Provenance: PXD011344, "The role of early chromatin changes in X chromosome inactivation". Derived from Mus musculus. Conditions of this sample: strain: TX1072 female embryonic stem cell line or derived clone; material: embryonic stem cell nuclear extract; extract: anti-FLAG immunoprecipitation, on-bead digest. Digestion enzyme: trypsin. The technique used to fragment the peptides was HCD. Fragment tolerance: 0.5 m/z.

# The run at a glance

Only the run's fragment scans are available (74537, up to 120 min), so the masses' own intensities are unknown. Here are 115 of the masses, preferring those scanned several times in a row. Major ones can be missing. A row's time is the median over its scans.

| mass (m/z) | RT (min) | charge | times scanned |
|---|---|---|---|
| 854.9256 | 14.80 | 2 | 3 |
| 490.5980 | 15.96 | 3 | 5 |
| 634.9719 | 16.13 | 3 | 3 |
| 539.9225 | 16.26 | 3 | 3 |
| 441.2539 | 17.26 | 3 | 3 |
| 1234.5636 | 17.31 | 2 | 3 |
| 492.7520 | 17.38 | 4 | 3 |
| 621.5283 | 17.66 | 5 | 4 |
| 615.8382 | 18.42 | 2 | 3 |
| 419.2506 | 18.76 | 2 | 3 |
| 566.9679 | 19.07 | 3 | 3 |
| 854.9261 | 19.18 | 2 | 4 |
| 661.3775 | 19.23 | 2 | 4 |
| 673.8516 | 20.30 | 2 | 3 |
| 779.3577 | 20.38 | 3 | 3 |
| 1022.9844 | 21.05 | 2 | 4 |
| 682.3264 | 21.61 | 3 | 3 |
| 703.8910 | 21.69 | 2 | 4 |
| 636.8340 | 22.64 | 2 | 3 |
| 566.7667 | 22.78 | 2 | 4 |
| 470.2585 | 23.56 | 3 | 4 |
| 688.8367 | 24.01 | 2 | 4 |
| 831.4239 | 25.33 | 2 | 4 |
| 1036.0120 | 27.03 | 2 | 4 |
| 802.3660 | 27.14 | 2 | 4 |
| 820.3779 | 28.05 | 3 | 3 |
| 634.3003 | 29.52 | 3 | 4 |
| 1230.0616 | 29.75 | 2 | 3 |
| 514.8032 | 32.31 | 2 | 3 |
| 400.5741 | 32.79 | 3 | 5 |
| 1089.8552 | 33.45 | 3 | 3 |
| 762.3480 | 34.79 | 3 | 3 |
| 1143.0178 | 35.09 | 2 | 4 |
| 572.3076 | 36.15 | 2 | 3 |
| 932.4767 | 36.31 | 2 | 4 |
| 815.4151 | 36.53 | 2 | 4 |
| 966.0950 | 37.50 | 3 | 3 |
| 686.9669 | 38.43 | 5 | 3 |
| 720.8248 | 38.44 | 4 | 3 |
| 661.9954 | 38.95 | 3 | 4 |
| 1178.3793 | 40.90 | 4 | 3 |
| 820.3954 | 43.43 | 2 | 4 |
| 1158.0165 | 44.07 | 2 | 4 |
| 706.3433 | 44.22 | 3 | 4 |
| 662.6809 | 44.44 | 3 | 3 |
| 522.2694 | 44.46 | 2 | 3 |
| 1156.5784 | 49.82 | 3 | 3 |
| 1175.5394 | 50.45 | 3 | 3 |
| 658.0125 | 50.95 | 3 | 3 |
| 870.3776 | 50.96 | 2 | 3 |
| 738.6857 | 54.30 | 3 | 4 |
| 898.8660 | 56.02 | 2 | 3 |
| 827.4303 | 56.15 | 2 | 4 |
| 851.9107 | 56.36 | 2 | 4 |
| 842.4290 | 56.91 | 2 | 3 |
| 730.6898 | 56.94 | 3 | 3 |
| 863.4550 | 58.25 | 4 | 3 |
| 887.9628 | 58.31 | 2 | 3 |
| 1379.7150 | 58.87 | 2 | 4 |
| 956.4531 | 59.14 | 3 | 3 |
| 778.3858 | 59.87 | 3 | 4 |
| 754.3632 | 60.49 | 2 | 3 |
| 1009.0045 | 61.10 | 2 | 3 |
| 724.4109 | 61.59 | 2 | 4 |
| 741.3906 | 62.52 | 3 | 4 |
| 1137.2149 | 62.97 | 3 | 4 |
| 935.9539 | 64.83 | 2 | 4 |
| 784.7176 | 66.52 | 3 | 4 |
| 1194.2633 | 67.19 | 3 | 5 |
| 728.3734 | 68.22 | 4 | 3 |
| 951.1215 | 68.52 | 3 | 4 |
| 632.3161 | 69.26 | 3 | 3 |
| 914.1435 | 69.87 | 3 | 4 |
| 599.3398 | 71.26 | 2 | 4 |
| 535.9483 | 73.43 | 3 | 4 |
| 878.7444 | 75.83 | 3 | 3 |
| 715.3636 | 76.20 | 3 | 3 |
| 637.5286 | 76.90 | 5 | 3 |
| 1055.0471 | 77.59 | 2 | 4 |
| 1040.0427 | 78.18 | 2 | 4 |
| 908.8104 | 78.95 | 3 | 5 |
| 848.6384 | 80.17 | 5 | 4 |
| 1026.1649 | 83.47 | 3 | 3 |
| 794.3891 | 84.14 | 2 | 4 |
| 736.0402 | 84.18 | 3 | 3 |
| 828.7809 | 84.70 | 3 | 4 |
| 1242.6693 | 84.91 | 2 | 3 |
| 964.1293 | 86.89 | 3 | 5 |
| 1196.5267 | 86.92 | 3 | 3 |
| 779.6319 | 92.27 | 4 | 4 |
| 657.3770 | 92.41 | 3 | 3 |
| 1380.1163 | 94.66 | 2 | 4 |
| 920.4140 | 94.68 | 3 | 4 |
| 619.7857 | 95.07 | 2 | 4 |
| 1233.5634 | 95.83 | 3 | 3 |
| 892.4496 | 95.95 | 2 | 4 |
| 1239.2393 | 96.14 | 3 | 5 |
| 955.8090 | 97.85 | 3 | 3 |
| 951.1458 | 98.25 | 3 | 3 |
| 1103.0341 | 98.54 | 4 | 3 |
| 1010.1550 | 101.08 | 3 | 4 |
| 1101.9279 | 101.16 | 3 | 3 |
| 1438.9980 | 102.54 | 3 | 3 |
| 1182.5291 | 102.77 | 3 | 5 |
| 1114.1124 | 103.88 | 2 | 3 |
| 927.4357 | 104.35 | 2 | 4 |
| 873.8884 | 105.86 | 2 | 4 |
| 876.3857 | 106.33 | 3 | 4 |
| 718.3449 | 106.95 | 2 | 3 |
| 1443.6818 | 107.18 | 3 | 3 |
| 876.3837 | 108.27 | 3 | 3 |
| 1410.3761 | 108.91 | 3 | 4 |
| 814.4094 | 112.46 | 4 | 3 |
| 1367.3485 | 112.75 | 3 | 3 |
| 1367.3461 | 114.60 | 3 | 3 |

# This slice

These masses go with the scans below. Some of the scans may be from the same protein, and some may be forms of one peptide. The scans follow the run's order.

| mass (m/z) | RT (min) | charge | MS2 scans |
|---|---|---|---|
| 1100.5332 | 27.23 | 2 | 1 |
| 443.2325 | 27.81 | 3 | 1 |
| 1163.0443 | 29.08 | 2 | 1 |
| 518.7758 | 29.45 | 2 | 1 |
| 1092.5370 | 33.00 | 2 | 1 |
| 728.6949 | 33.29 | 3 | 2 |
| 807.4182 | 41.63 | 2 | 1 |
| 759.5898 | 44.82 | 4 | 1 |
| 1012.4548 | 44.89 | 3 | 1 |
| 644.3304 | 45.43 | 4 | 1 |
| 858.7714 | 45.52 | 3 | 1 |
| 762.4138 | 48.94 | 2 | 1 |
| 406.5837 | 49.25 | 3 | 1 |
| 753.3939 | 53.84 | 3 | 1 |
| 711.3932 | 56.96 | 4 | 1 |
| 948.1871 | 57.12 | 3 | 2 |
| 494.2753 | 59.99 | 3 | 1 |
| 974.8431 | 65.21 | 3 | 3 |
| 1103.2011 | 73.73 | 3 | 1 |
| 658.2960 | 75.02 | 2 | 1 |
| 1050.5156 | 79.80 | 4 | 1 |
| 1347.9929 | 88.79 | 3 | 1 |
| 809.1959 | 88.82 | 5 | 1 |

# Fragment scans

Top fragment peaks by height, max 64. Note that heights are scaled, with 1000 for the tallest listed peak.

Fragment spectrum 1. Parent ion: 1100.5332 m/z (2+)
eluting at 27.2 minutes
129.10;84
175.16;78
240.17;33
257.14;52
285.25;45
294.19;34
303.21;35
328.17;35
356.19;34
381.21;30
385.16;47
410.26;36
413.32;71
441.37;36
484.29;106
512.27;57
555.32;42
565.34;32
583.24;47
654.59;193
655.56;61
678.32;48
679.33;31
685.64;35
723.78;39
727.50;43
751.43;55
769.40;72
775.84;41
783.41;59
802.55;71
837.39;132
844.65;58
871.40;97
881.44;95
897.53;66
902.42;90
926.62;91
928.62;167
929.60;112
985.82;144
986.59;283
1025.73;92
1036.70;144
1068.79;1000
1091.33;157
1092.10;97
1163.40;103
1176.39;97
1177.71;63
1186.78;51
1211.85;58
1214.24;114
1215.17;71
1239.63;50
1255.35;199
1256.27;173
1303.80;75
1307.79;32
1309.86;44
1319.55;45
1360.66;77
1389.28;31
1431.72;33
Best hit: AGGVAGVAGEAGPPLDREGSASM[+15.9949]K
Match probability: 0.99
Protein: DENN domain-containing protein 2B (Dennd2b, Q924W7)
Peak identities: 294.19 = y2 +M[+15.9949]K, 381.21 = y3 +S, 881.44 = y8, 1303.80 = y12, 1360.66 = y13 +G, 1431.72 = y14 +A, 1036.70 = y22^2, 129.10 = b2 +AG, 285.25 = b4 +GV, 356.19 = b5 +A, 413.32 = b6 +G, 512.27 = b7 +V, 583.24 = b8 +A, 769.40 = b10 +GE, 897.53 = b12 +AG, 1319.55 = b16, 565.34 = b8-18, 751.43 = b10-18, 1186.78 = b15-18, 257.14 = a4, 328.17 = a5, 385.16 = a6, 484.29 = a7, 555.32 = a8

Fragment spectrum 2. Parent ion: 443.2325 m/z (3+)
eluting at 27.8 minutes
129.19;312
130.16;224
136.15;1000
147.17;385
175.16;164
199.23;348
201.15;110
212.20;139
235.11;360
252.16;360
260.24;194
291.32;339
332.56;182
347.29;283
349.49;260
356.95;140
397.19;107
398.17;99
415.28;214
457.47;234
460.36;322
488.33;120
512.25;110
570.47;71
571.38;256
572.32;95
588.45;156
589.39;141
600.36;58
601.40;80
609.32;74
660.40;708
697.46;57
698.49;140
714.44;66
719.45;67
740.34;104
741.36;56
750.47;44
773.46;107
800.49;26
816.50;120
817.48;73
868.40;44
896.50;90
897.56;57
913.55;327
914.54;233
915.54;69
Best hit: YNHPPMQLSLK
Match probability: 0.99
Protein: DENN domain-containing protein 2B (Dennd2b, Q924W7)
Peak identities: 147.17 = y1 +K, 260.24 = y2 +L, 347.29 = y3 +S, 460.36 = y4 +L, 588.45 = y5 +Q, 719.45 = y6 +M, 816.50 = y7 +P, 913.55 = y8 +P, 457.47 = y8^2, 415.28 = b3 +YNH, 512.25 = b4 +P, 609.32 = b5 +P, 740.34 = b6 +M, 868.40 = b7 +Q, 129.19 = y1-18, 570.47 = y5-18, 571.38 = y5-17, 896.50 = y8-17, 397.19 = b3-18, 136.15 = Y immonium, 572.32 = y5-17 isotope, 741.36 = b6 isotope, 817.48 = y7 isotope, 897.56 = y8-17 isotope, 914.54 = y8 isotope

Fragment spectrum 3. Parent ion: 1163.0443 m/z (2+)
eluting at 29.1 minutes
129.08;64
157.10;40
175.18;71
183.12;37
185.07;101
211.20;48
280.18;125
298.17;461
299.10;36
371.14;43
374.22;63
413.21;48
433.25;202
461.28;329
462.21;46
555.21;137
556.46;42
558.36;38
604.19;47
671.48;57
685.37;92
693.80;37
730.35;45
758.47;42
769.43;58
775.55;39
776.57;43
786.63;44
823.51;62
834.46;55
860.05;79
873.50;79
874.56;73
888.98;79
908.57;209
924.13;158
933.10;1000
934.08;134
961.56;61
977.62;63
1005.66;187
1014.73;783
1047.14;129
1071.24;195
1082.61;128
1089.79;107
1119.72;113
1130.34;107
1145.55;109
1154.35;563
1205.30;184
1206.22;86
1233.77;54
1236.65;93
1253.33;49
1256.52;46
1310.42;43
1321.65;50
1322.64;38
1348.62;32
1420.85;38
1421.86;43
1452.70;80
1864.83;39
Best hit: SPIYPLSDSETSACRYPSHSK
Match probability: 0.99
Protein: DENN domain-containing protein 2B (Dennd2b, Q924W7)
Peak identities: 371.14 = y3 +HSK, 555.21 = y5 +PS, 977.62 = y8 +CRY, 1236.65 = y11 +TSA, 1452.70 = y13 +SE, 1864.83 = y17, 933.10 = y17^2, 1014.73 = y18^2 +Y, 1071.24 = y19^2 +I, 1119.72 = y20^2 +P, 185.07 = b2 +SP, 298.17 = b3 +I, 461.28 = b4 +Y, 558.36 = b5 +P, 671.48 = b6 +L, 758.47 = b7 +S, 873.50 = b8 +D, 129.08 = y1-18, 775.55 = y14-18^2, 924.13 = y17-18^2, 1005.66 = y18-18^2, 280.18 = b3-18, 157.10 = a2, 433.25 = a4, 730.35 = a7, 1154.35 = prec-18^2, 462.21 = b4 isotope

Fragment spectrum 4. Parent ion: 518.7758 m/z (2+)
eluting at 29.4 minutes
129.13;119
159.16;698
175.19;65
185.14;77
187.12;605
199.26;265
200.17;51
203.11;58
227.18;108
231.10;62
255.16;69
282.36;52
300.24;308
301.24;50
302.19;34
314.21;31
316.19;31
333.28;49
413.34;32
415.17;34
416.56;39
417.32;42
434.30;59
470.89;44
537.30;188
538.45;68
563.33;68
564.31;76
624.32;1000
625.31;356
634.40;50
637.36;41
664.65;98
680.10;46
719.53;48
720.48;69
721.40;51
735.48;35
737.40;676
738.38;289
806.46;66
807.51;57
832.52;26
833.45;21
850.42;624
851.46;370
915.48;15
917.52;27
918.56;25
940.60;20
Best hit: SVLLSCTGTR
Match probability: 0.99
Protein: DENN domain-containing protein 2B (Dennd2b, Q924W7)
Peak identities: 175.19 = y1 +R, 333.28 = y3 +GT, 434.30 = y4 +T, 537.30 = y5 +C, 624.32 = y6 +S, 737.40 = y7 +L, 850.42 = y8 +L, 187.12 = b2 +SV, 300.24 = b3 +L, 413.34 = b4 +L, 316.19 = y3-17, 720.48 = y7-17, 832.52 = y8-18, 282.36 = b3-18, 159.16 = a2, 538.45 = y5 isotope, 625.31 = y6 isotope, 738.38 = y7 isotope, 851.46 = y8 isotope

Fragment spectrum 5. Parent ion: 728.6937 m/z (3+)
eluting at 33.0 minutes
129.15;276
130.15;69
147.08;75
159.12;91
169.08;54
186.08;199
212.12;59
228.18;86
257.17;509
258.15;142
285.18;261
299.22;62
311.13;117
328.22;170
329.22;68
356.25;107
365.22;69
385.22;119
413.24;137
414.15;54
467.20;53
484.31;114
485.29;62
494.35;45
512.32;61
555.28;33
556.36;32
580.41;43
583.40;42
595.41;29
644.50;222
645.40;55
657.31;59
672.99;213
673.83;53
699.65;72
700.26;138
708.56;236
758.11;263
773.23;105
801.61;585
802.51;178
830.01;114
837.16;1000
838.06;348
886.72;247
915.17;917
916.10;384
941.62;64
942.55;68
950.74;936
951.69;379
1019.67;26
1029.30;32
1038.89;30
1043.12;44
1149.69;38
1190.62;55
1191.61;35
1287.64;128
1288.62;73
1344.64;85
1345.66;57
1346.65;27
Compared with scan 1, the neutral mass is about 15.99 Da lighter. Shared peaks include that scan's b4, b5, b6, b7 and b8. Shifted by that mass: that scan's y3 to 365.22, y12 to 1287.64, y13 to 1344.64.
Best hit: AGGVAGVAGEAGPPLDREGSASMK
Match probability: 0.99
Protein: DENN domain-containing protein 2B (Dennd2b, Q924W7)
Peak identities: 147.08 = y1 +K, 365.22 = y3 +SM, 580.41 = y6 +GSA, 1190.62 = y11, 1287.64 = y12 +P, 644.50 = y12^2, 1344.64 = y13 +G, 672.99 = y13^2, 708.56 = y14^2 +A, 773.23 = y15^2 +E, 801.61 = y16^2 +G, 837.16 = y17^2 +A, 886.72 = y18^2 +V, 915.17 = y19^2 +G, 950.74 = y20^2 +A, 186.08 = b3 +AGG, 285.18 = b4 +V, 356.25 = b5 +A, 413.24 = b6 +G, 512.32 = b7 +V, 583.40 = b8 +A, 941.62 = y20-18^2, 494.35 = b7-18, 328.22 = a5, 484.31 = a7, 129.15 = b2 or y1-18, 385.22 = a6 or b10^2, 414.15 = b6 isotope, 1191.61 = y11 isotope, 1288.62 = y12 isotope, 1345.66 = y13 isotope

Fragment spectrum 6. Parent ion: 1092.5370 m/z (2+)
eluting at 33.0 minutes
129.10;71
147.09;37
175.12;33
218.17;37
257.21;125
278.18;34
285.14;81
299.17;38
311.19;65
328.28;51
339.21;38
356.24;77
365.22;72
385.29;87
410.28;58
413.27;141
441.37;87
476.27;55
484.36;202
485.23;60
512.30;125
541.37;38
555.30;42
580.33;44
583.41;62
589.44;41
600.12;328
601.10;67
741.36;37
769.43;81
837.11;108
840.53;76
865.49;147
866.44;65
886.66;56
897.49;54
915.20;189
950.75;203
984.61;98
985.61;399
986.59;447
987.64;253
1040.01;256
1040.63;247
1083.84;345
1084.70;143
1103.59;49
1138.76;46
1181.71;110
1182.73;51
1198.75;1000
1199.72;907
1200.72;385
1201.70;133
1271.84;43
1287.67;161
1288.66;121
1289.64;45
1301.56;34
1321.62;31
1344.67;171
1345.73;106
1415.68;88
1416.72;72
Same neutral mass as scan 5, at another charge and at about the same time. Recurring here: scan 5's y3, y6, y12, y13, y17^2, y18^2, y19^2 and y20^2.
Best hit: AGGVAGVAGEAGPPLDREGSASMK
Match probability: 0.99
Protein: DENN domain-containing protein 2B (Dennd2b, Q924W7)
Peak identities: 147.09 = y1 +K, 278.18 = y2 +M, 365.22 = y3 +S, 580.33 = y6 +GSA, 865.49 = y8 +RE, 1287.67 = y12, 1344.67 = y13 +G, 1415.68 = y14 +A, 837.11 = y17^2 +AGE, 886.66 = y18^2 +V, 915.20 = y19^2 +G, 950.75 = y20^2 +A, 285.14 = b4, 356.24 = b5 +A, 413.27 = b6 +G, 512.30 = b7 +V, 583.41 = b8 +A, 769.43 = b10 +GE, 840.53 = b11 +A, 897.49 = b12 +G, 339.21 = b5-17, 1301.56 = b16-18, 257.21 = a4, 328.28 = a5, 385.29 = a6, 484.36 = a7, 555.30 = a8, 741.36 = a10, 1083.84 = prec-18^2, 866.44 = y8 isotope, 1288.66 = y12 isotope, 1345.73 = y13 isotope, 1416.72 = y14 isotope

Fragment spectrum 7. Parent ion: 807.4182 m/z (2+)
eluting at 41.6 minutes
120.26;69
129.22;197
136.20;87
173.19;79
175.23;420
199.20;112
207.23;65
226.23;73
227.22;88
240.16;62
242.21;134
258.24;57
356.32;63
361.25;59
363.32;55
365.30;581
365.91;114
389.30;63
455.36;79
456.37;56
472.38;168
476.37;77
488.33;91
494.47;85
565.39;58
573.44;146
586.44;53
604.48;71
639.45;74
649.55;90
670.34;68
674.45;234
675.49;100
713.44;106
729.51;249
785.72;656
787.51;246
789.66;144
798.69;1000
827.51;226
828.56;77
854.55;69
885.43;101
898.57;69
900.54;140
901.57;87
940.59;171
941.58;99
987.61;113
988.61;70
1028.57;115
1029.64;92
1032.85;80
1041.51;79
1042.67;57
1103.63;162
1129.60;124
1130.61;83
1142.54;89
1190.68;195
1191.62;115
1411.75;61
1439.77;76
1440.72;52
Best hit: ATSFSYLDRTPSLR
Match probability: 0.99
Protein: DENN domain-containing protein 2B (Dennd2b, Q924W7)
Peak identities: 175.23 = y1 +R, 472.38 = y4 +PSL, 573.44 = y5 +T, 729.51 = y6 +R, 604.48 = y10^2, 173.19 = b2 +AT, 494.47 = b5 +SFS, 885.43 = b8 +YLD, 1041.51 = b9 +R, 1142.54 = b10 +T, 1439.77 = b13 +PSL, 455.36 = y4-17, 827.51 = y7-17, 940.59 = y8-17, 1103.63 = y9-17, 1190.68 = y10-17, 242.21 = b3-18, 389.30 = b4-18, 476.37 = b5-18, 639.45 = b6-18, 1411.75 = a13, 798.69 = prec-18^2, 120.26 = F immonium, 136.20 = Y immonium, 828.56 = y7-17 isotope, 941.58 = y8-17 isotope, 1042.67 = b9 isotope, 1191.62 = y10-17 isotope, 1440.72 = b13 isotope

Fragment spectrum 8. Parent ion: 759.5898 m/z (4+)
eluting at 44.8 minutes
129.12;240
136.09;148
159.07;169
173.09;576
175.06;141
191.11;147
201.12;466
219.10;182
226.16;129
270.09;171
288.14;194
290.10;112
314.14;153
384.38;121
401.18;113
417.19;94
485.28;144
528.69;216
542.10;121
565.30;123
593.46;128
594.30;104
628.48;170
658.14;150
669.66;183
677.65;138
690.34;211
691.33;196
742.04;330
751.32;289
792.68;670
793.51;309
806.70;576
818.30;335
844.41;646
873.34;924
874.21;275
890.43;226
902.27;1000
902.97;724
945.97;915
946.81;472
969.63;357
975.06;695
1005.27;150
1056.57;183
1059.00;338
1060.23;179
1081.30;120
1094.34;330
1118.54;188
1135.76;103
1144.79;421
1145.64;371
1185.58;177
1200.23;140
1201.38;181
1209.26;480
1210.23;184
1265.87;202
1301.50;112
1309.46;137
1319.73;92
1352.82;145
Best hit: LSMSSLETASLRDENSESESDSDDRFK
Match probability: 0.99
Protein: DENN domain-containing protein 2B (Dennd2b, Q924W7)
Peak identities: 565.30 = y4, 384.38 = y6^2 +SD, 485.28 = y8^2 +SD, 1185.58 = y10 +SE, 593.46 = y10^2, 1094.34 = y19^2, 1144.79 = y20^2 +T, 1209.26 = y21^2 +E, 806.70 = y21^3, 1265.87 = y22^2 +L, 844.41 = y22^3, 1309.46 = y23^2 +S, 873.34 = y23^3, 1352.82 = y24^2 +S, 902.27 = y24^3, 945.97 = y25^3 +M, 975.06 = y26^3 +S, 201.12 = b2 +LS, 818.30 = b15^2, 129.12 = y1-18, 1200.23 = y21-18^2, 314.14 = b3-18, 401.18 = b4-18, 173.09 = a2, 969.63 = b18^2 or y8

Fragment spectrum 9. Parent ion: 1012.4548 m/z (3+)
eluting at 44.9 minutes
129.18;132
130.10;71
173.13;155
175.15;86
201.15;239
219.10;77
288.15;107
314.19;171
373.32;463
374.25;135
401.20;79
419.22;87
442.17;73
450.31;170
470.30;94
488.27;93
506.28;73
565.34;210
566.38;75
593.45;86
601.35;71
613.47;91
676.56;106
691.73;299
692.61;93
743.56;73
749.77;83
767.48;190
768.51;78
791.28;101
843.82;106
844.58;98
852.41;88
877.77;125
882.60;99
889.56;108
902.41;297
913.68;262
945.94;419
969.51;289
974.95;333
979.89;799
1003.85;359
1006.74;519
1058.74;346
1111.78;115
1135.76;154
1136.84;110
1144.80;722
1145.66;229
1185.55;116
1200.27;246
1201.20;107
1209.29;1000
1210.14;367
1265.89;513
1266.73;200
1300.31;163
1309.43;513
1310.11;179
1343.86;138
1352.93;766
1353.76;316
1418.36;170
Same neutral mass as scan 8, in a different charge state and at about the same time. Recurring here: that scan's y10^2, y20^2, y21^2, y22^2, y23^2, y24^2, y25^3 and y26^3.
Best hit: LSMSSLETASLRDENSESESDSDDRFK
Match probability: 0.99
Protein: DENN domain-containing protein 2B (Dennd2b, Q924W7)
Peak identities: 450.31 = y3 +RFK, 565.34 = y4 +D, 767.48 = y6 +SD, 882.60 = y7 +D, 442.17 = y7^2, 1185.55 = y10 +SES, 593.45 = y10^2, 1058.74 = y18^2, 1144.80 = y20^2 +TA, 1209.29 = y21^2 +E, 1265.89 = y22^2 +L, 1309.43 = y23^2 +S, 1352.93 = y24^2 +S, 1418.36 = y25^2 +M, 945.94 = y25^3, 974.95 = y26^3 +S, 201.15 = b2 +LS, 419.22 = b4 +MS, 506.28 = b5 +S, 129.18 = y1-18, 1200.27 = y21-18^2, 1300.31 = y23-18^2, 1343.86 = y24-18^2, 314.19 = b3-18, 401.20 = b4-18, 488.27 = b5-18, 601.35 = b6-18, 852.41 = b16-18^2, 173.13 = a2, 902.41 = b9-18 or y24^3, 969.51 = y8 or b18^2, 1006.74 = prec-18^3, 566.38 = y4 isotope, 768.51 = y6 isotope

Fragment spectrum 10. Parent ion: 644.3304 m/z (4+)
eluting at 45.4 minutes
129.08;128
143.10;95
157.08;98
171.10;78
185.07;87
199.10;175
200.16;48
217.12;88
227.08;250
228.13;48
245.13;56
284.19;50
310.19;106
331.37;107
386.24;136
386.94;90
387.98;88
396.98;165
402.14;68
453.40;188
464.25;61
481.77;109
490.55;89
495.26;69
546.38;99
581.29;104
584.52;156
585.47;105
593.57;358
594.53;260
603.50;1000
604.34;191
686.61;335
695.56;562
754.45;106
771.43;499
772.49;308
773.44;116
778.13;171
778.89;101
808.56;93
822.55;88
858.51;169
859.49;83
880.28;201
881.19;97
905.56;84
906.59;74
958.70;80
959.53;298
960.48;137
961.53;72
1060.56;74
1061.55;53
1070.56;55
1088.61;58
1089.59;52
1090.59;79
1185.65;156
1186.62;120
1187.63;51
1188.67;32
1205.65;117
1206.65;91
Best hit: HSRNPSLLGQDPSPETSPPICTLK
Match probability: 0.99
Protein: DENN domain-containing protein 2B (Dennd2b, Q924W7)
Peak identities: 464.25 = y4, 771.43 = y7 +PPI, 386.24 = y7^2, 858.51 = y8 +S, 959.53 = y9 +T, 1088.61 = y10 +E, 1185.65 = y11 +P, 593.57 = y11^2, 495.26 = b4, 396.98 = b7^2 +PSL, 905.56 = b8 +L, 453.40 = b8^2, 481.77 = b9^2 +G, 1090.59 = b10 +Q, 1205.65 = b11 +D, 603.50 = b11^2, 695.56 = b13^2 +PS, 808.56 = b15^2 +PE, 129.08 = y1-18, 754.45 = y7-17, 1070.56 = y10-18, 686.61 = b13-18^2, 772.49 = y7 isotope, 859.49 = y8 isotope, 960.48 = y9 isotope, 1186.62 = y11 isotope, 1206.65 = b11 isotope

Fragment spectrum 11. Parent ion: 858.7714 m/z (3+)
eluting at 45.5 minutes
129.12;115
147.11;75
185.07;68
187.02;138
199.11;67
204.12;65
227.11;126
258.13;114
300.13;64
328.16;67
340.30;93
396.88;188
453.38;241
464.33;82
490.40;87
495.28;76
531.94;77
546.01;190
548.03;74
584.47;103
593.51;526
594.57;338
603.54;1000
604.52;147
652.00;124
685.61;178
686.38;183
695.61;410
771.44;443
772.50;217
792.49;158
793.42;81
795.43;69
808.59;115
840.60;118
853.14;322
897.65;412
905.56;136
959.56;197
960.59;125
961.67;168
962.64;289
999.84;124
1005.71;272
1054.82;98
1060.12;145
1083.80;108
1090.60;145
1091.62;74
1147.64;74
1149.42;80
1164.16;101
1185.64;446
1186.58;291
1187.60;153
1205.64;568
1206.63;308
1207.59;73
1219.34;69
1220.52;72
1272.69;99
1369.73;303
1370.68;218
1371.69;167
Same neutral mass as scan 10, in a different charge state and at about the same time. Shared peaks include scan 10's b11^2, b13^2, b15^2, y4, y7, y9, y11 and y11^2.
Best hit: HSRNPSLLGQDPSPETSPPICTLK
Match probability: 0.99
Protein: DENN domain-containing protein 2B (Dennd2b, Q924W7)
Peak identities: 147.11 = y1 +K, 464.33 = y4 +CTL, 771.44 = y7 +PPI, 959.56 = y9 +TS, 1185.64 = y11 +PE, 593.51 = y11^2, 1272.69 = y12 +S, 1369.73 = y13 +P, 685.61 = y13^2, 1219.34 = y23^2, 495.28 = b4, 340.30 = b6^2 +PS, 792.49 = b7 +L, 396.88 = b7^2, 905.56 = b8 +L, 453.38 = b8^2, 962.64 = b9 +G, 1090.60 = b10 +Q, 546.01 = b10^2, 1205.64 = b11 +D, 603.54 = b11^2, 652.00 = b12^2 +P, 695.61 = b13^2 +S, 808.59 = b15^2 +PE, 999.84 = b19^2, 129.12 = y1-18, 840.60 = y8-18, 686.38 = b13-18^2, 853.14 = prec-18^3, 772.50 = y7 isotope, 793.42 = b7 isotope, 960.59 = y9 isotope, 1091.62 = b10 isotope, 1186.58 = y11 isotope, 1206.63 = b11 isotope, 1370.68 = y13 isotope

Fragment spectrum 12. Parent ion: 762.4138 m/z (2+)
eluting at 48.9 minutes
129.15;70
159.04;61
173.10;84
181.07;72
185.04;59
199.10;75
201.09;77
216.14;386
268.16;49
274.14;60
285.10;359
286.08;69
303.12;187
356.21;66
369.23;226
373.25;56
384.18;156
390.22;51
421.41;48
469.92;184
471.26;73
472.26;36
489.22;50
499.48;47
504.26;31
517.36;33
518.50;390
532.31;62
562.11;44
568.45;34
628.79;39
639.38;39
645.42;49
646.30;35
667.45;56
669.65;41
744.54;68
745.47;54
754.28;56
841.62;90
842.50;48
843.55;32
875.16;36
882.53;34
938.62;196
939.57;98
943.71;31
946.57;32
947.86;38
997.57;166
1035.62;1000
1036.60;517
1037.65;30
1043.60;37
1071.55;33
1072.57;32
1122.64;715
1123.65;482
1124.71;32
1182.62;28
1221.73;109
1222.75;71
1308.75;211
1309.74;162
Best hit: SQSVSPPPVLYPPR
Match probability: 0.99
Protein: DENN domain-containing protein 2B (Dennd2b, Q924W7)
Peak identities: 369.23 = y3 +PPR, 532.31 = y4 +Y, 645.42 = y5 +L, 744.54 = y6 +V, 841.62 = y7 +P, 421.41 = y7^2, 938.62 = y8 +P, 469.92 = y8^2, 1035.62 = y9 +P, 518.50 = y9^2, 1122.64 = y10 +S, 1221.73 = y11 +V, 1308.75 = y12 +S, 216.14 = b2 +SQ, 303.12 = b3 +S, 489.22 = b5 +VS, 199.10 = b2-17, 285.10 = b3-18, 384.18 = b4-18, 471.26 = b5-18, 842.50 = y7 isotope, 939.57 = y8 isotope, 1036.60 = y9 isotope, 1123.65 = y10 isotope, 1222.75 = y11 isotope, 1309.74 = y12 isotope

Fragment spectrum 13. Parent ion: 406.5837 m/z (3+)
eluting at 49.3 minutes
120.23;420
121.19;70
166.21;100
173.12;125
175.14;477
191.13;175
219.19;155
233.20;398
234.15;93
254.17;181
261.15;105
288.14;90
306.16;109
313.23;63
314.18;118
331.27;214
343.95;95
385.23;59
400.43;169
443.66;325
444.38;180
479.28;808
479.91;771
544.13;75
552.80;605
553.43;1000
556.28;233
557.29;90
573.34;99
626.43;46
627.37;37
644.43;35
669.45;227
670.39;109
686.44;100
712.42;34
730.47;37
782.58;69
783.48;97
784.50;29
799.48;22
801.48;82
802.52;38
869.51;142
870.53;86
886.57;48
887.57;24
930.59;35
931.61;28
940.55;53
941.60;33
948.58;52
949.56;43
Best hit: IFASLLLERR
Match probability: 0.99
Protein: DENN domain-containing protein 2B (Dennd2b, Q924W7)
Peak identities: 175.14 = y1 +R, 331.27 = y2 +R, 166.21 = y2^2, 573.34 = y4 +LE, 686.44 = y5 +L, 343.95 = y5^2, 799.48 = y6 +L, 400.43 = y6^2, 886.57 = y7 +S, 443.66 = y7^2, 479.28 = y8^2 +A, 552.80 = y9^2 +F, 261.15 = b2 +IF, 887.57 = b8, 313.23 = y2-18, 556.28 = y4-17, 669.45 = y5-17, 782.58 = y6-17, 940.55 = y8-17, 233.20 = a2, 869.51 = b8-18 or y7-17, 120.23 = F immonium, 557.29 = y4-17 isotope, 670.39 = y5-17 isotope, 941.60 = y8-17 isotope

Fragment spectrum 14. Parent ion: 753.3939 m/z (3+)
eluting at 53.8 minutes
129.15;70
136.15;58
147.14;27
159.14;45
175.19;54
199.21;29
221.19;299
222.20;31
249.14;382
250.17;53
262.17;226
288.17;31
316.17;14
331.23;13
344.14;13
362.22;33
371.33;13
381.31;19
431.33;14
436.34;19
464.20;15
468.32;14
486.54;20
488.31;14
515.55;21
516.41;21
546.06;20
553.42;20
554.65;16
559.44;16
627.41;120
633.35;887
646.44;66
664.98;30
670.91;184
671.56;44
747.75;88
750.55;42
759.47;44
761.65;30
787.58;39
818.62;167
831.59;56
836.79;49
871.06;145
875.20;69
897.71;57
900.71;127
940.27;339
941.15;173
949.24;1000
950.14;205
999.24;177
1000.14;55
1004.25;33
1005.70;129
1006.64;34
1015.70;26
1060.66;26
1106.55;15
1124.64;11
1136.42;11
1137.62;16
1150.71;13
Best hit: TFLPGAGNEVLELRRPMDSR
Match probability: 0.99
Protein: DENN domain-containing protein 2B (Dennd2b, Q924W7)
Peak identities: 175.19 = y1 +R, 262.17 = y2 +S, 836.79 = y14^2, 900.71 = y16^2 +GA, 949.24 = y17^2 +P, 633.35 = y17^3, 1005.70 = y18^2 +L, 670.91 = y18^3, 249.14 = b2 +TF, 362.22 = b3 +L, 671.56 = b13^2, 999.24 = b18^2, 940.27 = y17-18^2, 818.62 = b15-18^2, 221.19 = a2, 747.75 = prec-18^3

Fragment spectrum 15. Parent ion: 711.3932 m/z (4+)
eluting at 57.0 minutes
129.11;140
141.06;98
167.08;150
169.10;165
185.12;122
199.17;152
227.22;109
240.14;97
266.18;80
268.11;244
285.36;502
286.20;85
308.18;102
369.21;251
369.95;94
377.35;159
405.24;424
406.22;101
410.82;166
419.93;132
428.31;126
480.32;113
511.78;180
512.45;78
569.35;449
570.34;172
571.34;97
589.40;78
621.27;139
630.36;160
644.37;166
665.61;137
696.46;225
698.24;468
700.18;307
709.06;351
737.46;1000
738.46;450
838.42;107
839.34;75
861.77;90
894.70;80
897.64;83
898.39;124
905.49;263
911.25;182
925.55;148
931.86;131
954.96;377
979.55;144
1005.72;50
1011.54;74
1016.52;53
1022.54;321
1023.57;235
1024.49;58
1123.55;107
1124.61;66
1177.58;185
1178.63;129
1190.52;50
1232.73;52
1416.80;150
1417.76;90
Best hit: TKPSNGLPPSPTPAAPPPLPSTPAPPVTR
Match probability: 0.90
Protein: DENN domain-containing protein 2B (Dennd2b, Q924W7)
Peak identities: 569.35 = y5, 285.36 = y5^2, 737.46 = y7 +PA, 369.21 = y7^2, 838.42 = y8 +T, 419.93 = y8^2, 925.55 = y9 +S, 1022.54 = y10 +P, 511.78 = y10^2, 1232.73 = y12 +PL, 665.61 = y13^2 +P, 698.24 = b7, 979.55 = b10 +PPS, 1177.58 = b12 +PT, 589.40 = b12^2, 1416.80 = b15 +PAA, 709.06 = b15^2, 911.25 = b19^2, 1016.52 = y21-17^2, 570.34 = y5 isotope, 738.46 = y7 isotope, 839.34 = y8 isotope, 1023.57 = y10 isotope, 1178.63 = b12 isotope, 1417.76 = b15 isotope

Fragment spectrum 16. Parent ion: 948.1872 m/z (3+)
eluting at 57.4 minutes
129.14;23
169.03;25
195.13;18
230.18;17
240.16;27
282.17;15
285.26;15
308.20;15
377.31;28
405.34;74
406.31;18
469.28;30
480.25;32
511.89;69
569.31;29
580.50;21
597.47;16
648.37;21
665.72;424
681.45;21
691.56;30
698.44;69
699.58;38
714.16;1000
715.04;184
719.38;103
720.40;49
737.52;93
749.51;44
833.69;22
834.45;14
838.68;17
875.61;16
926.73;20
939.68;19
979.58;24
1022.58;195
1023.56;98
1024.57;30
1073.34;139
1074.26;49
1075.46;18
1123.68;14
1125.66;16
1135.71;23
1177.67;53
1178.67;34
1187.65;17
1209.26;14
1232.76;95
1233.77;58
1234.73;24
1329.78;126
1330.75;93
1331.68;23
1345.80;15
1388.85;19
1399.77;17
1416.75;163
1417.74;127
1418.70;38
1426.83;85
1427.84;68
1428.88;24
Same neutral mass as scan 15, in a different charge state and at about the same time. Shared peaks include scan 15's b12, b15, y5, y7, y10, y10^2, y12 and y13^2.
Best hit: TKPSNGLPPSPTPAAPPPLPSTPAPPVTR
Match probability: 0.99
Protein: DENN domain-containing protein 2B (Dennd2b, Q924W7)
Peak identities: 569.31 = y5, 737.52 = y7 +PA, 1022.58 = y10 +PST, 511.89 = y10^2, 1135.71 = y11 +L, 1232.76 = y12 +P, 1329.78 = y13 +P, 665.72 = y13^2, 1426.83 = y14 +P, 714.16 = y14^2, 749.51 = y15^2 +A, 833.69 = y17^2 +PA, 1073.34 = y22^2, 230.18 = b2 +TK, 698.44 = b7, 979.58 = b10 +PPS, 1177.67 = b12 +PT, 1345.80 = b14 +PA, 1416.75 = b15 +A, 719.38 = y7-18, 681.45 = b7-17, 699.58 = b7 isotope, 1023.56 = y10 isotope, 1178.67 = b12 isotope, 1233.77 = y12 isotope, 1330.75 = y13 isotope, 1417.74 = b15 isotope, 1427.84 = y14 isotope

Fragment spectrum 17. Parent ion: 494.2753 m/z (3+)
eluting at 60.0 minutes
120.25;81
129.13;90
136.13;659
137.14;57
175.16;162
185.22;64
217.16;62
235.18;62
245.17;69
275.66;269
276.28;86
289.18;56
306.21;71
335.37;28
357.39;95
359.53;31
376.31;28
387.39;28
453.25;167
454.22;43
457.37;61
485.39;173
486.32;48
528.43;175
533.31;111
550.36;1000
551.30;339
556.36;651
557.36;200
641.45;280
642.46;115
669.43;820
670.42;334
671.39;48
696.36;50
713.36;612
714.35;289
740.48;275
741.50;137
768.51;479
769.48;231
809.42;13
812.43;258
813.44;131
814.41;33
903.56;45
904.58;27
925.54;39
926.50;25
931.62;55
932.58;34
Best hit: RGISAALVYPFMR
Match probability: 0.99
Protein: DENN domain-containing protein 2B (Dennd2b, Q924W7)
Peak identities: 175.16 = y1 +R, 306.21 = y2 +M, 453.25 = y3 +F, 550.36 = y4 +P, 275.66 = y4^2, 713.36 = y5 +Y, 357.39 = y5^2, 812.43 = y6 +V, 925.54 = y7 +L, 485.39 = b5, 556.36 = b6 +A, 669.43 = b7 +L, 335.37 = b7^2, 768.51 = b8 +V, 931.62 = b9 +Y, 289.18 = y2-17, 533.31 = y4-17, 696.36 = y5-17, 129.13 = a1, 120.25 = F immonium, 136.13 = Y immonium, 454.22 = y3 isotope, 486.32 = b5 isotope, 551.30 = y4 isotope, 557.36 = b6 isotope, 670.42 = b7 isotope, 714.35 = y5 isotope, 769.48 = b8 isotope, 813.44 = y6 isotope, 926.50 = y7 isotope, 932.58 = b9 isotope

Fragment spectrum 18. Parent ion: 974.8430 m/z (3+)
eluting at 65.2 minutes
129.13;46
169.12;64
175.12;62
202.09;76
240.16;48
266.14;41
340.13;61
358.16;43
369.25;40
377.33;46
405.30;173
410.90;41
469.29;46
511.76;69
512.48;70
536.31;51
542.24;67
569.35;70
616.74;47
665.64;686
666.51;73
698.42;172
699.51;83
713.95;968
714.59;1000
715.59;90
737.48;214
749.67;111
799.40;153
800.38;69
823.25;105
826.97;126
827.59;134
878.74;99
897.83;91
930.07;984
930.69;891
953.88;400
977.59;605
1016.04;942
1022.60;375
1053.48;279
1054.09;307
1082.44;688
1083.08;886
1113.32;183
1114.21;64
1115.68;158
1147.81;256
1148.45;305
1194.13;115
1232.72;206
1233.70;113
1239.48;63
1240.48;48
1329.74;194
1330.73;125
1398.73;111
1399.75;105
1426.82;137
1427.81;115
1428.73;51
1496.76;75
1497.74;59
Compared with scan 15, the neutral mass is about 79.96 Da heavier. Recurring here: scan 15's b7, y5, y7, y7^2, y10, y10^2, y12 and y13^2. Moved by the same mass: that scan's b15 to 1496.76.
Best hit: TKPSNGLPPS[+79.9663]PTPAAPPPLPSTPAPPVTR
Match probability: 0.60
Runners-up: TKPSNGLPPSPT[+79.9663]PAAPPPLPSTPAPPVTR [0.25]
Localization is not certain.
Protein: DENN domain-containing protein 2B (Dennd2b, Q924W7)
Peak identities (best match): 175.12 = y1 +R, 569.35 = y5, 737.48 = y7 +PA, 369.25 = y7^2, 1022.60 = y10 +PST, 511.76 = y10^2, 1232.72 = y12 +PL, 1329.74 = y13 +P, 665.64 = y13^2, 1426.82 = y14 +P, 713.95 = y14^2, 749.67 = y15^2 +A, 1016.04 = y20^2, 1113.32 = y22^2 +PP, 698.42 = b7, 1496.76 = b15, 358.16 = y3-17, 1398.73 = b15-98, 202.09 = a2, 699.51 = b7 isotope, 1233.70 = y12 isotope, 1330.73 = y13 isotope, 1399.75 = b15-98 isotope, 1427.81 = y14 isotope

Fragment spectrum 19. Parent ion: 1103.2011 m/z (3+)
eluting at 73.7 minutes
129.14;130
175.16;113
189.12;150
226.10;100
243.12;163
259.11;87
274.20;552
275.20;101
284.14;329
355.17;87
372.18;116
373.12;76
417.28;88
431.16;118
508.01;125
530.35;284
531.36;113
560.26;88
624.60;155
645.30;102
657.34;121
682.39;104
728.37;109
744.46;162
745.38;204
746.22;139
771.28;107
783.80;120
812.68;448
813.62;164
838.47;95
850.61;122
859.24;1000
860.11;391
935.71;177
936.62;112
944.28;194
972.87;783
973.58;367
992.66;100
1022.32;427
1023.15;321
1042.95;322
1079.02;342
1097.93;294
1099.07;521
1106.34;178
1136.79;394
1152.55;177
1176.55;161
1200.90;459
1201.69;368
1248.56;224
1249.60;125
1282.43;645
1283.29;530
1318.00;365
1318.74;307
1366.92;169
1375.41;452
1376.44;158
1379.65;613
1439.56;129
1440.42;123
Best hit: STLEENAYEDIVGGLPKENPYEDVDLKNR
Match probability: 0.99
Protein: DENN domain-containing protein 2B (Dennd2b, Q924W7)
Peak identities: 175.16 = y1 +R, 417.28 = y3 +KN, 530.35 = y4 +L, 645.30 = y5 +D, 744.46 = y6 +V, 1248.56 = y10, 944.28 = y16^2, 972.87 = y17^2 +G, 1022.32 = y18^2 +V, 1200.90 = y21^2 +EDI, 1318.00 = y23^2 +AY, 1439.56 = y25^2 +EN, 189.12 = b2 +ST, 431.16 = b4 +LE, 560.26 = b5 +E, 745.38 = b7 +NA, 1152.55 = b10 +YED, 973.58 = b18^2, 284.14 = b3-18, 657.34 = b6-17, 728.37 = b7-17, 274.20 = a3, 859.24 = y7 or y14^2, 1079.02 = b20^2 or y19^2, 1282.43 = y22^2 or b23^2, 531.36 = y4 isotope, 1249.60 = y10 isotope

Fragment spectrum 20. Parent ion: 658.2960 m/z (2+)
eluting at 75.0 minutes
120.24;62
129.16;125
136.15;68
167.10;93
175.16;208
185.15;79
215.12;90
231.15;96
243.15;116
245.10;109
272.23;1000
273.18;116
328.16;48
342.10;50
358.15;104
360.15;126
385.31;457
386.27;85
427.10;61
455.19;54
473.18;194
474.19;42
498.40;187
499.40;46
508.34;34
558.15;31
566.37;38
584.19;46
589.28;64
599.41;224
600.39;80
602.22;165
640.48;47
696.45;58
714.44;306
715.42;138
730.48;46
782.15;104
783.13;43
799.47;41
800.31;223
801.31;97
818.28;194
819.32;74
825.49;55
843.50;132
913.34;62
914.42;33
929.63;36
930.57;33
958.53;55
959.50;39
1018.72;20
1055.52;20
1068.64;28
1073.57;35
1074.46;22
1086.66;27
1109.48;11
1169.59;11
Best hit: [-17.0265]-QMDDEDTLLPR
Match probability: 0.99
Protein: DENN domain-containing protein 2B (Dennd2b, Q924W7)
Peak identities: 175.16 = y1 +R, 272.23 = y2 +P, 385.31 = y3 +L, 498.40 = y4 +L, 599.41 = y5 +T, 714.44 = y6 +D, 843.50 = y7 +E, 958.53 = y8 +D, 1073.57 = y9 +D, 243.15 = b2 +[-17.0265]-QM, 358.15 = b3 +D, 473.18 = b4 +D, 602.22 = b5 +E, 818.28 = b7 +DT, 696.45 = y6-18, 825.49 = y7-18, 1055.52 = y9-18, 455.19 = b4-18, 584.19 = b5-18, 800.31 = b7-18, 913.34 = b8-18, 215.12 = a2, 386.27 = y3 isotope, 474.19 = b4 isotope, 499.40 = y4 isotope, 600.39 = y5 isotope, 715.42 = y6 isotope, 819.32 = b7 isotope, 959.50 = y8 isotope, 1074.46 = y9 isotope

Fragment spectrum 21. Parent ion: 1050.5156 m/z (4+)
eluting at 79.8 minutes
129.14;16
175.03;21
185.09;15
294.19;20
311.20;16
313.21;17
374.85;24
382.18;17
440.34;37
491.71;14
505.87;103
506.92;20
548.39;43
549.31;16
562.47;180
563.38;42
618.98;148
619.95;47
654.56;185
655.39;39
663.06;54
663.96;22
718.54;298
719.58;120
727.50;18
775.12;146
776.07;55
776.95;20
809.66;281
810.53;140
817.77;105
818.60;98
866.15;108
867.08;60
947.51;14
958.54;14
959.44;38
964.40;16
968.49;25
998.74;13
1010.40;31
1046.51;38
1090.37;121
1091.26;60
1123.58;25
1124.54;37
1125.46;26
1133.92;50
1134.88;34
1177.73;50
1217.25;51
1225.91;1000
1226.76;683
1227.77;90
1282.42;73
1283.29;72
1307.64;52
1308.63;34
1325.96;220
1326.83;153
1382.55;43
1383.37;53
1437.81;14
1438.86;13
Best hit: RHSHDDMMLLAQLSLPSSPSSLN[+0.9840]EDSLSTTSELLSSRR
Match probability: 0.25
Protein: DENN domain-containing protein 2B (Dennd2b, Q924W7), if the peptide is right
Peak identities: 175.03 = y1 +R, 947.51 = y8, 1090.37 = y20^2, 1133.92 = y21^2 +S, 1177.73 = y22^2 +S, 1225.91 = y23^2 +P, 817.77 = y23^3, 1325.96 = y25^2 +SL, 294.19 = b2 +RH, 374.85 = b6^2, 440.34 = b7^2 +M, 1010.40 = b8 +M, 505.87 = b8^2, 1123.58 = b9 +L, 562.47 = b9^2, 1307.64 = b11 +LA, 654.56 = b11^2, 718.54 = b12^2 +Q, 775.12 = b13^2 +L, 1217.25 = y23-18^2, 809.66 = b14-18^2, 866.15 = b15-18^2, 618.98 = b10^2 or y11^2, 1308.63 = b11 isotope

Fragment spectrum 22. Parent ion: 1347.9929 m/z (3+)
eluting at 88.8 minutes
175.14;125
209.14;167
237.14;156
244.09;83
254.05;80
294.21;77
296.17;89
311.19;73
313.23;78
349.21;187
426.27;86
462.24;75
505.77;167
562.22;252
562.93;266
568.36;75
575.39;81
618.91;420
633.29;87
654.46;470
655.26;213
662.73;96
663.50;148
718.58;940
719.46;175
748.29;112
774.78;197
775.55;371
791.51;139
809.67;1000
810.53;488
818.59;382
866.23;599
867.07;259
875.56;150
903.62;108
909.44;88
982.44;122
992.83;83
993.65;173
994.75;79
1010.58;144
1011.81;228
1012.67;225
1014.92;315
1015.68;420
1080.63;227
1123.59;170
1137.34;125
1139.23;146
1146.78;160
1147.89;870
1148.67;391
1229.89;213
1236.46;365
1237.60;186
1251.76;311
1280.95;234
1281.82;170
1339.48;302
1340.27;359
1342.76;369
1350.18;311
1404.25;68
Best hit: RHSHDDMMLLAQLSLPSSPSSLNEDSLSTTSELLSSR
Match probability: 0.99
Protein: DENN domain-containing protein 2B (Dennd2b, Q924W7)
Peak identities: 175.14 = y1 +R, 349.21 = y3 +SS, 462.24 = y4 +L, 575.39 = y5 +L, 791.51 = y7 +SE, 993.65 = y9 +TT, 1080.63 = y10 +S, 1280.95 = y12 +SL, 1147.89 = y22^2, 294.21 = b2 +RH, 633.29 = b5 +SHD, 748.29 = b6 +D, 505.77 = b8^2 +MM, 1123.59 = b9 +L, 562.22 = b9^2, 1236.46 = b10 +L, 618.91 = b10^2, 654.46 = b11^2 +A, 718.58 = b12^2 +Q, 818.59 = b14^2 +LS, 1137.34 = b21-18^2, 982.44 = a8 or b27-18^3, 1010.58 = b8 or b18^2, 994.75 = y9 isotope, 1237.60 = b10 isotope, 1281.82 = y12 isotope

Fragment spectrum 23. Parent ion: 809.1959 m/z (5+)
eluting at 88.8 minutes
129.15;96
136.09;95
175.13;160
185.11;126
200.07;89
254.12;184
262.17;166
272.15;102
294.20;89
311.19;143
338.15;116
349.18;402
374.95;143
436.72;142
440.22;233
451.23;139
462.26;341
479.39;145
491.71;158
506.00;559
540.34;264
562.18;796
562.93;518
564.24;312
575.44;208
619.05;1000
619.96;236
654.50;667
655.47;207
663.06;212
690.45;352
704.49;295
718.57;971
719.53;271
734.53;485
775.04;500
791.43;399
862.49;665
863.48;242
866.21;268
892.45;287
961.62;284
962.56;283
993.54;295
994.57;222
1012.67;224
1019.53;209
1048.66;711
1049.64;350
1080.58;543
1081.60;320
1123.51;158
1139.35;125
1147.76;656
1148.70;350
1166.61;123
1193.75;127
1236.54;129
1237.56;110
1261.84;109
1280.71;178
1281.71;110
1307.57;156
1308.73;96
The same neutral mass as scan 22, at another charge and at about the same time. The peaks in common include scan 22's y3, y4, y5, y7, y9, y10, y12 and y22^2.
Best hit: RHSHDDMMLLAQLSLPSSPSSLNEDSLSTTSELLSSR
Match probability: 0.99
Protein: DENN domain-containing protein 2B (Dennd2b, Q924W7)
Peak identities: 175.13 = y1 +R, 262.17 = y2 +S, 349.18 = y3 +S, 462.26 = y4 +L, 575.44 = y5 +L, 704.49 = y6 +E, 791.43 = y7 +S, 892.45 = y8 +T, 993.54 = y9 +T, 1080.58 = y10 +S, 1280.71 = y12 +SL, 1147.76 = y22^2, 294.20 = b2 +RH, 374.95 = b6^2, 440.22 = b7^2 +M, 506.00 = b8^2 +M, 1123.51 = b9 +L, 562.18 = b9^2, 1236.54 = b10 +L, 619.05 = b10^2, 1307.57 = b11 +A, 654.50 = b11^2, 718.57 = b12^2 +Q, 775.04 = b13^2 +L, 129.15 = a1, 1193.75 = y11 or b22-18^2, 994.57 = y9 isotope, 1081.60 = y10 isotope, 1237.56 = b10 isotope, 1281.71 = y12 isotope, 1308.73 = b11 isotope

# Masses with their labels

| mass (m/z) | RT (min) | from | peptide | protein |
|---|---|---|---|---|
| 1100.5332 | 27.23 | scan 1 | AGGVAGVAGEAGPPLDREGSASM[+15.9949]K | Dennd2b |
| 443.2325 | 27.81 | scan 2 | YNHPPMQLSLK | Dennd2b |
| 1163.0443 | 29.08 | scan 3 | SPIYPLSDSETSACRYPSHSK | Dennd2b |
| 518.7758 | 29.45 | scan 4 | SVLLSCTGTR | Dennd2b |
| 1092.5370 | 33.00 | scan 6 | AGGVAGVAGEAGPPLDREGSASMK | Dennd2b |
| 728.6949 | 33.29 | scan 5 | AGGVAGVAGEAGPPLDREGSASMK | Dennd2b |
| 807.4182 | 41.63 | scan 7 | ATSFSYLDRTPSLR | Dennd2b |
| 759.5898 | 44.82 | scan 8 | LSMSSLETASLRDENSESESDSDDRFK | Dennd2b |
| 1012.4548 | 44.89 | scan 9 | LSMSSLETASLRDENSESESDSDDRFK | Dennd2b |
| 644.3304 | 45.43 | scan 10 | HSRNPSLLGQDPSPETSPPICTLK | Dennd2b |
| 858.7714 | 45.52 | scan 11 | HSRNPSLLGQDPSPETSPPICTLK | Dennd2b |
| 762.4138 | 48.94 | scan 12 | SQSVSPPPVLYPPR | Dennd2b |
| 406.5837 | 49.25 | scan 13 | IFASLLLERR | Dennd2b |
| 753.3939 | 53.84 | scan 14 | TFLPGAGNEVLELRRPMDSR | Dennd2b |
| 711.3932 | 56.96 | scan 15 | TKPSNGLPPSPTPAAPPPLPSTPAPPVTR | Dennd2b |
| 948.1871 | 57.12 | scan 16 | TKPSNGLPPSPTPAAPPPLPSTPAPPVTR | Dennd2b |
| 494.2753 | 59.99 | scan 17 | RGISAALVYPFMR | Dennd2b |
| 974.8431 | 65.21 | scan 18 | TKPSNGLPPS[+79.9663]PTPAAPPPLPSTPAPPVTR (site uncertain) | Dennd2b |
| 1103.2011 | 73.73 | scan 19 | STLEENAYEDIVGGLPKENPYEDVDLKNR | Dennd2b |
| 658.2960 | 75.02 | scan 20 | [-17.0265]-QMDDEDTLLPR | Dennd2b |
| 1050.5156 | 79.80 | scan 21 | RHSHDDMMLLAQLSLPSSPSSLN[+0.9840]EDSLSTTSELLSSRR (only a guess) | Dennd2b, if the peptide is right |
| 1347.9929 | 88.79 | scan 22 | RHSHDDMMLLAQLSLPSSPSSLNEDSLSTTSELLSSR | Dennd2b |
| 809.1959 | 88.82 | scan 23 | RHSHDDMMLLAQLSLPSSPSSLNEDSLSTTSELLSSR | Dennd2b |

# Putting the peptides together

- Scans 1, 2, 3, 4, 5, 6, 7, 8, 9, 10, 11, 12, 13, 14, 15, 16, 17, 18, 19, 20, 22 and 23: 15 peptides of DENN domain-containing protein 2B (Dennd2b, Q924W7). These scans cover residues 28-62, 71-108, 146-155, 335-358, 401-429, 478-506, 534-544, 569-605, 633-659, 816-828, 846-865, 886-895 and 977-987 of its 1134 residues. Scan 21 may belong here too.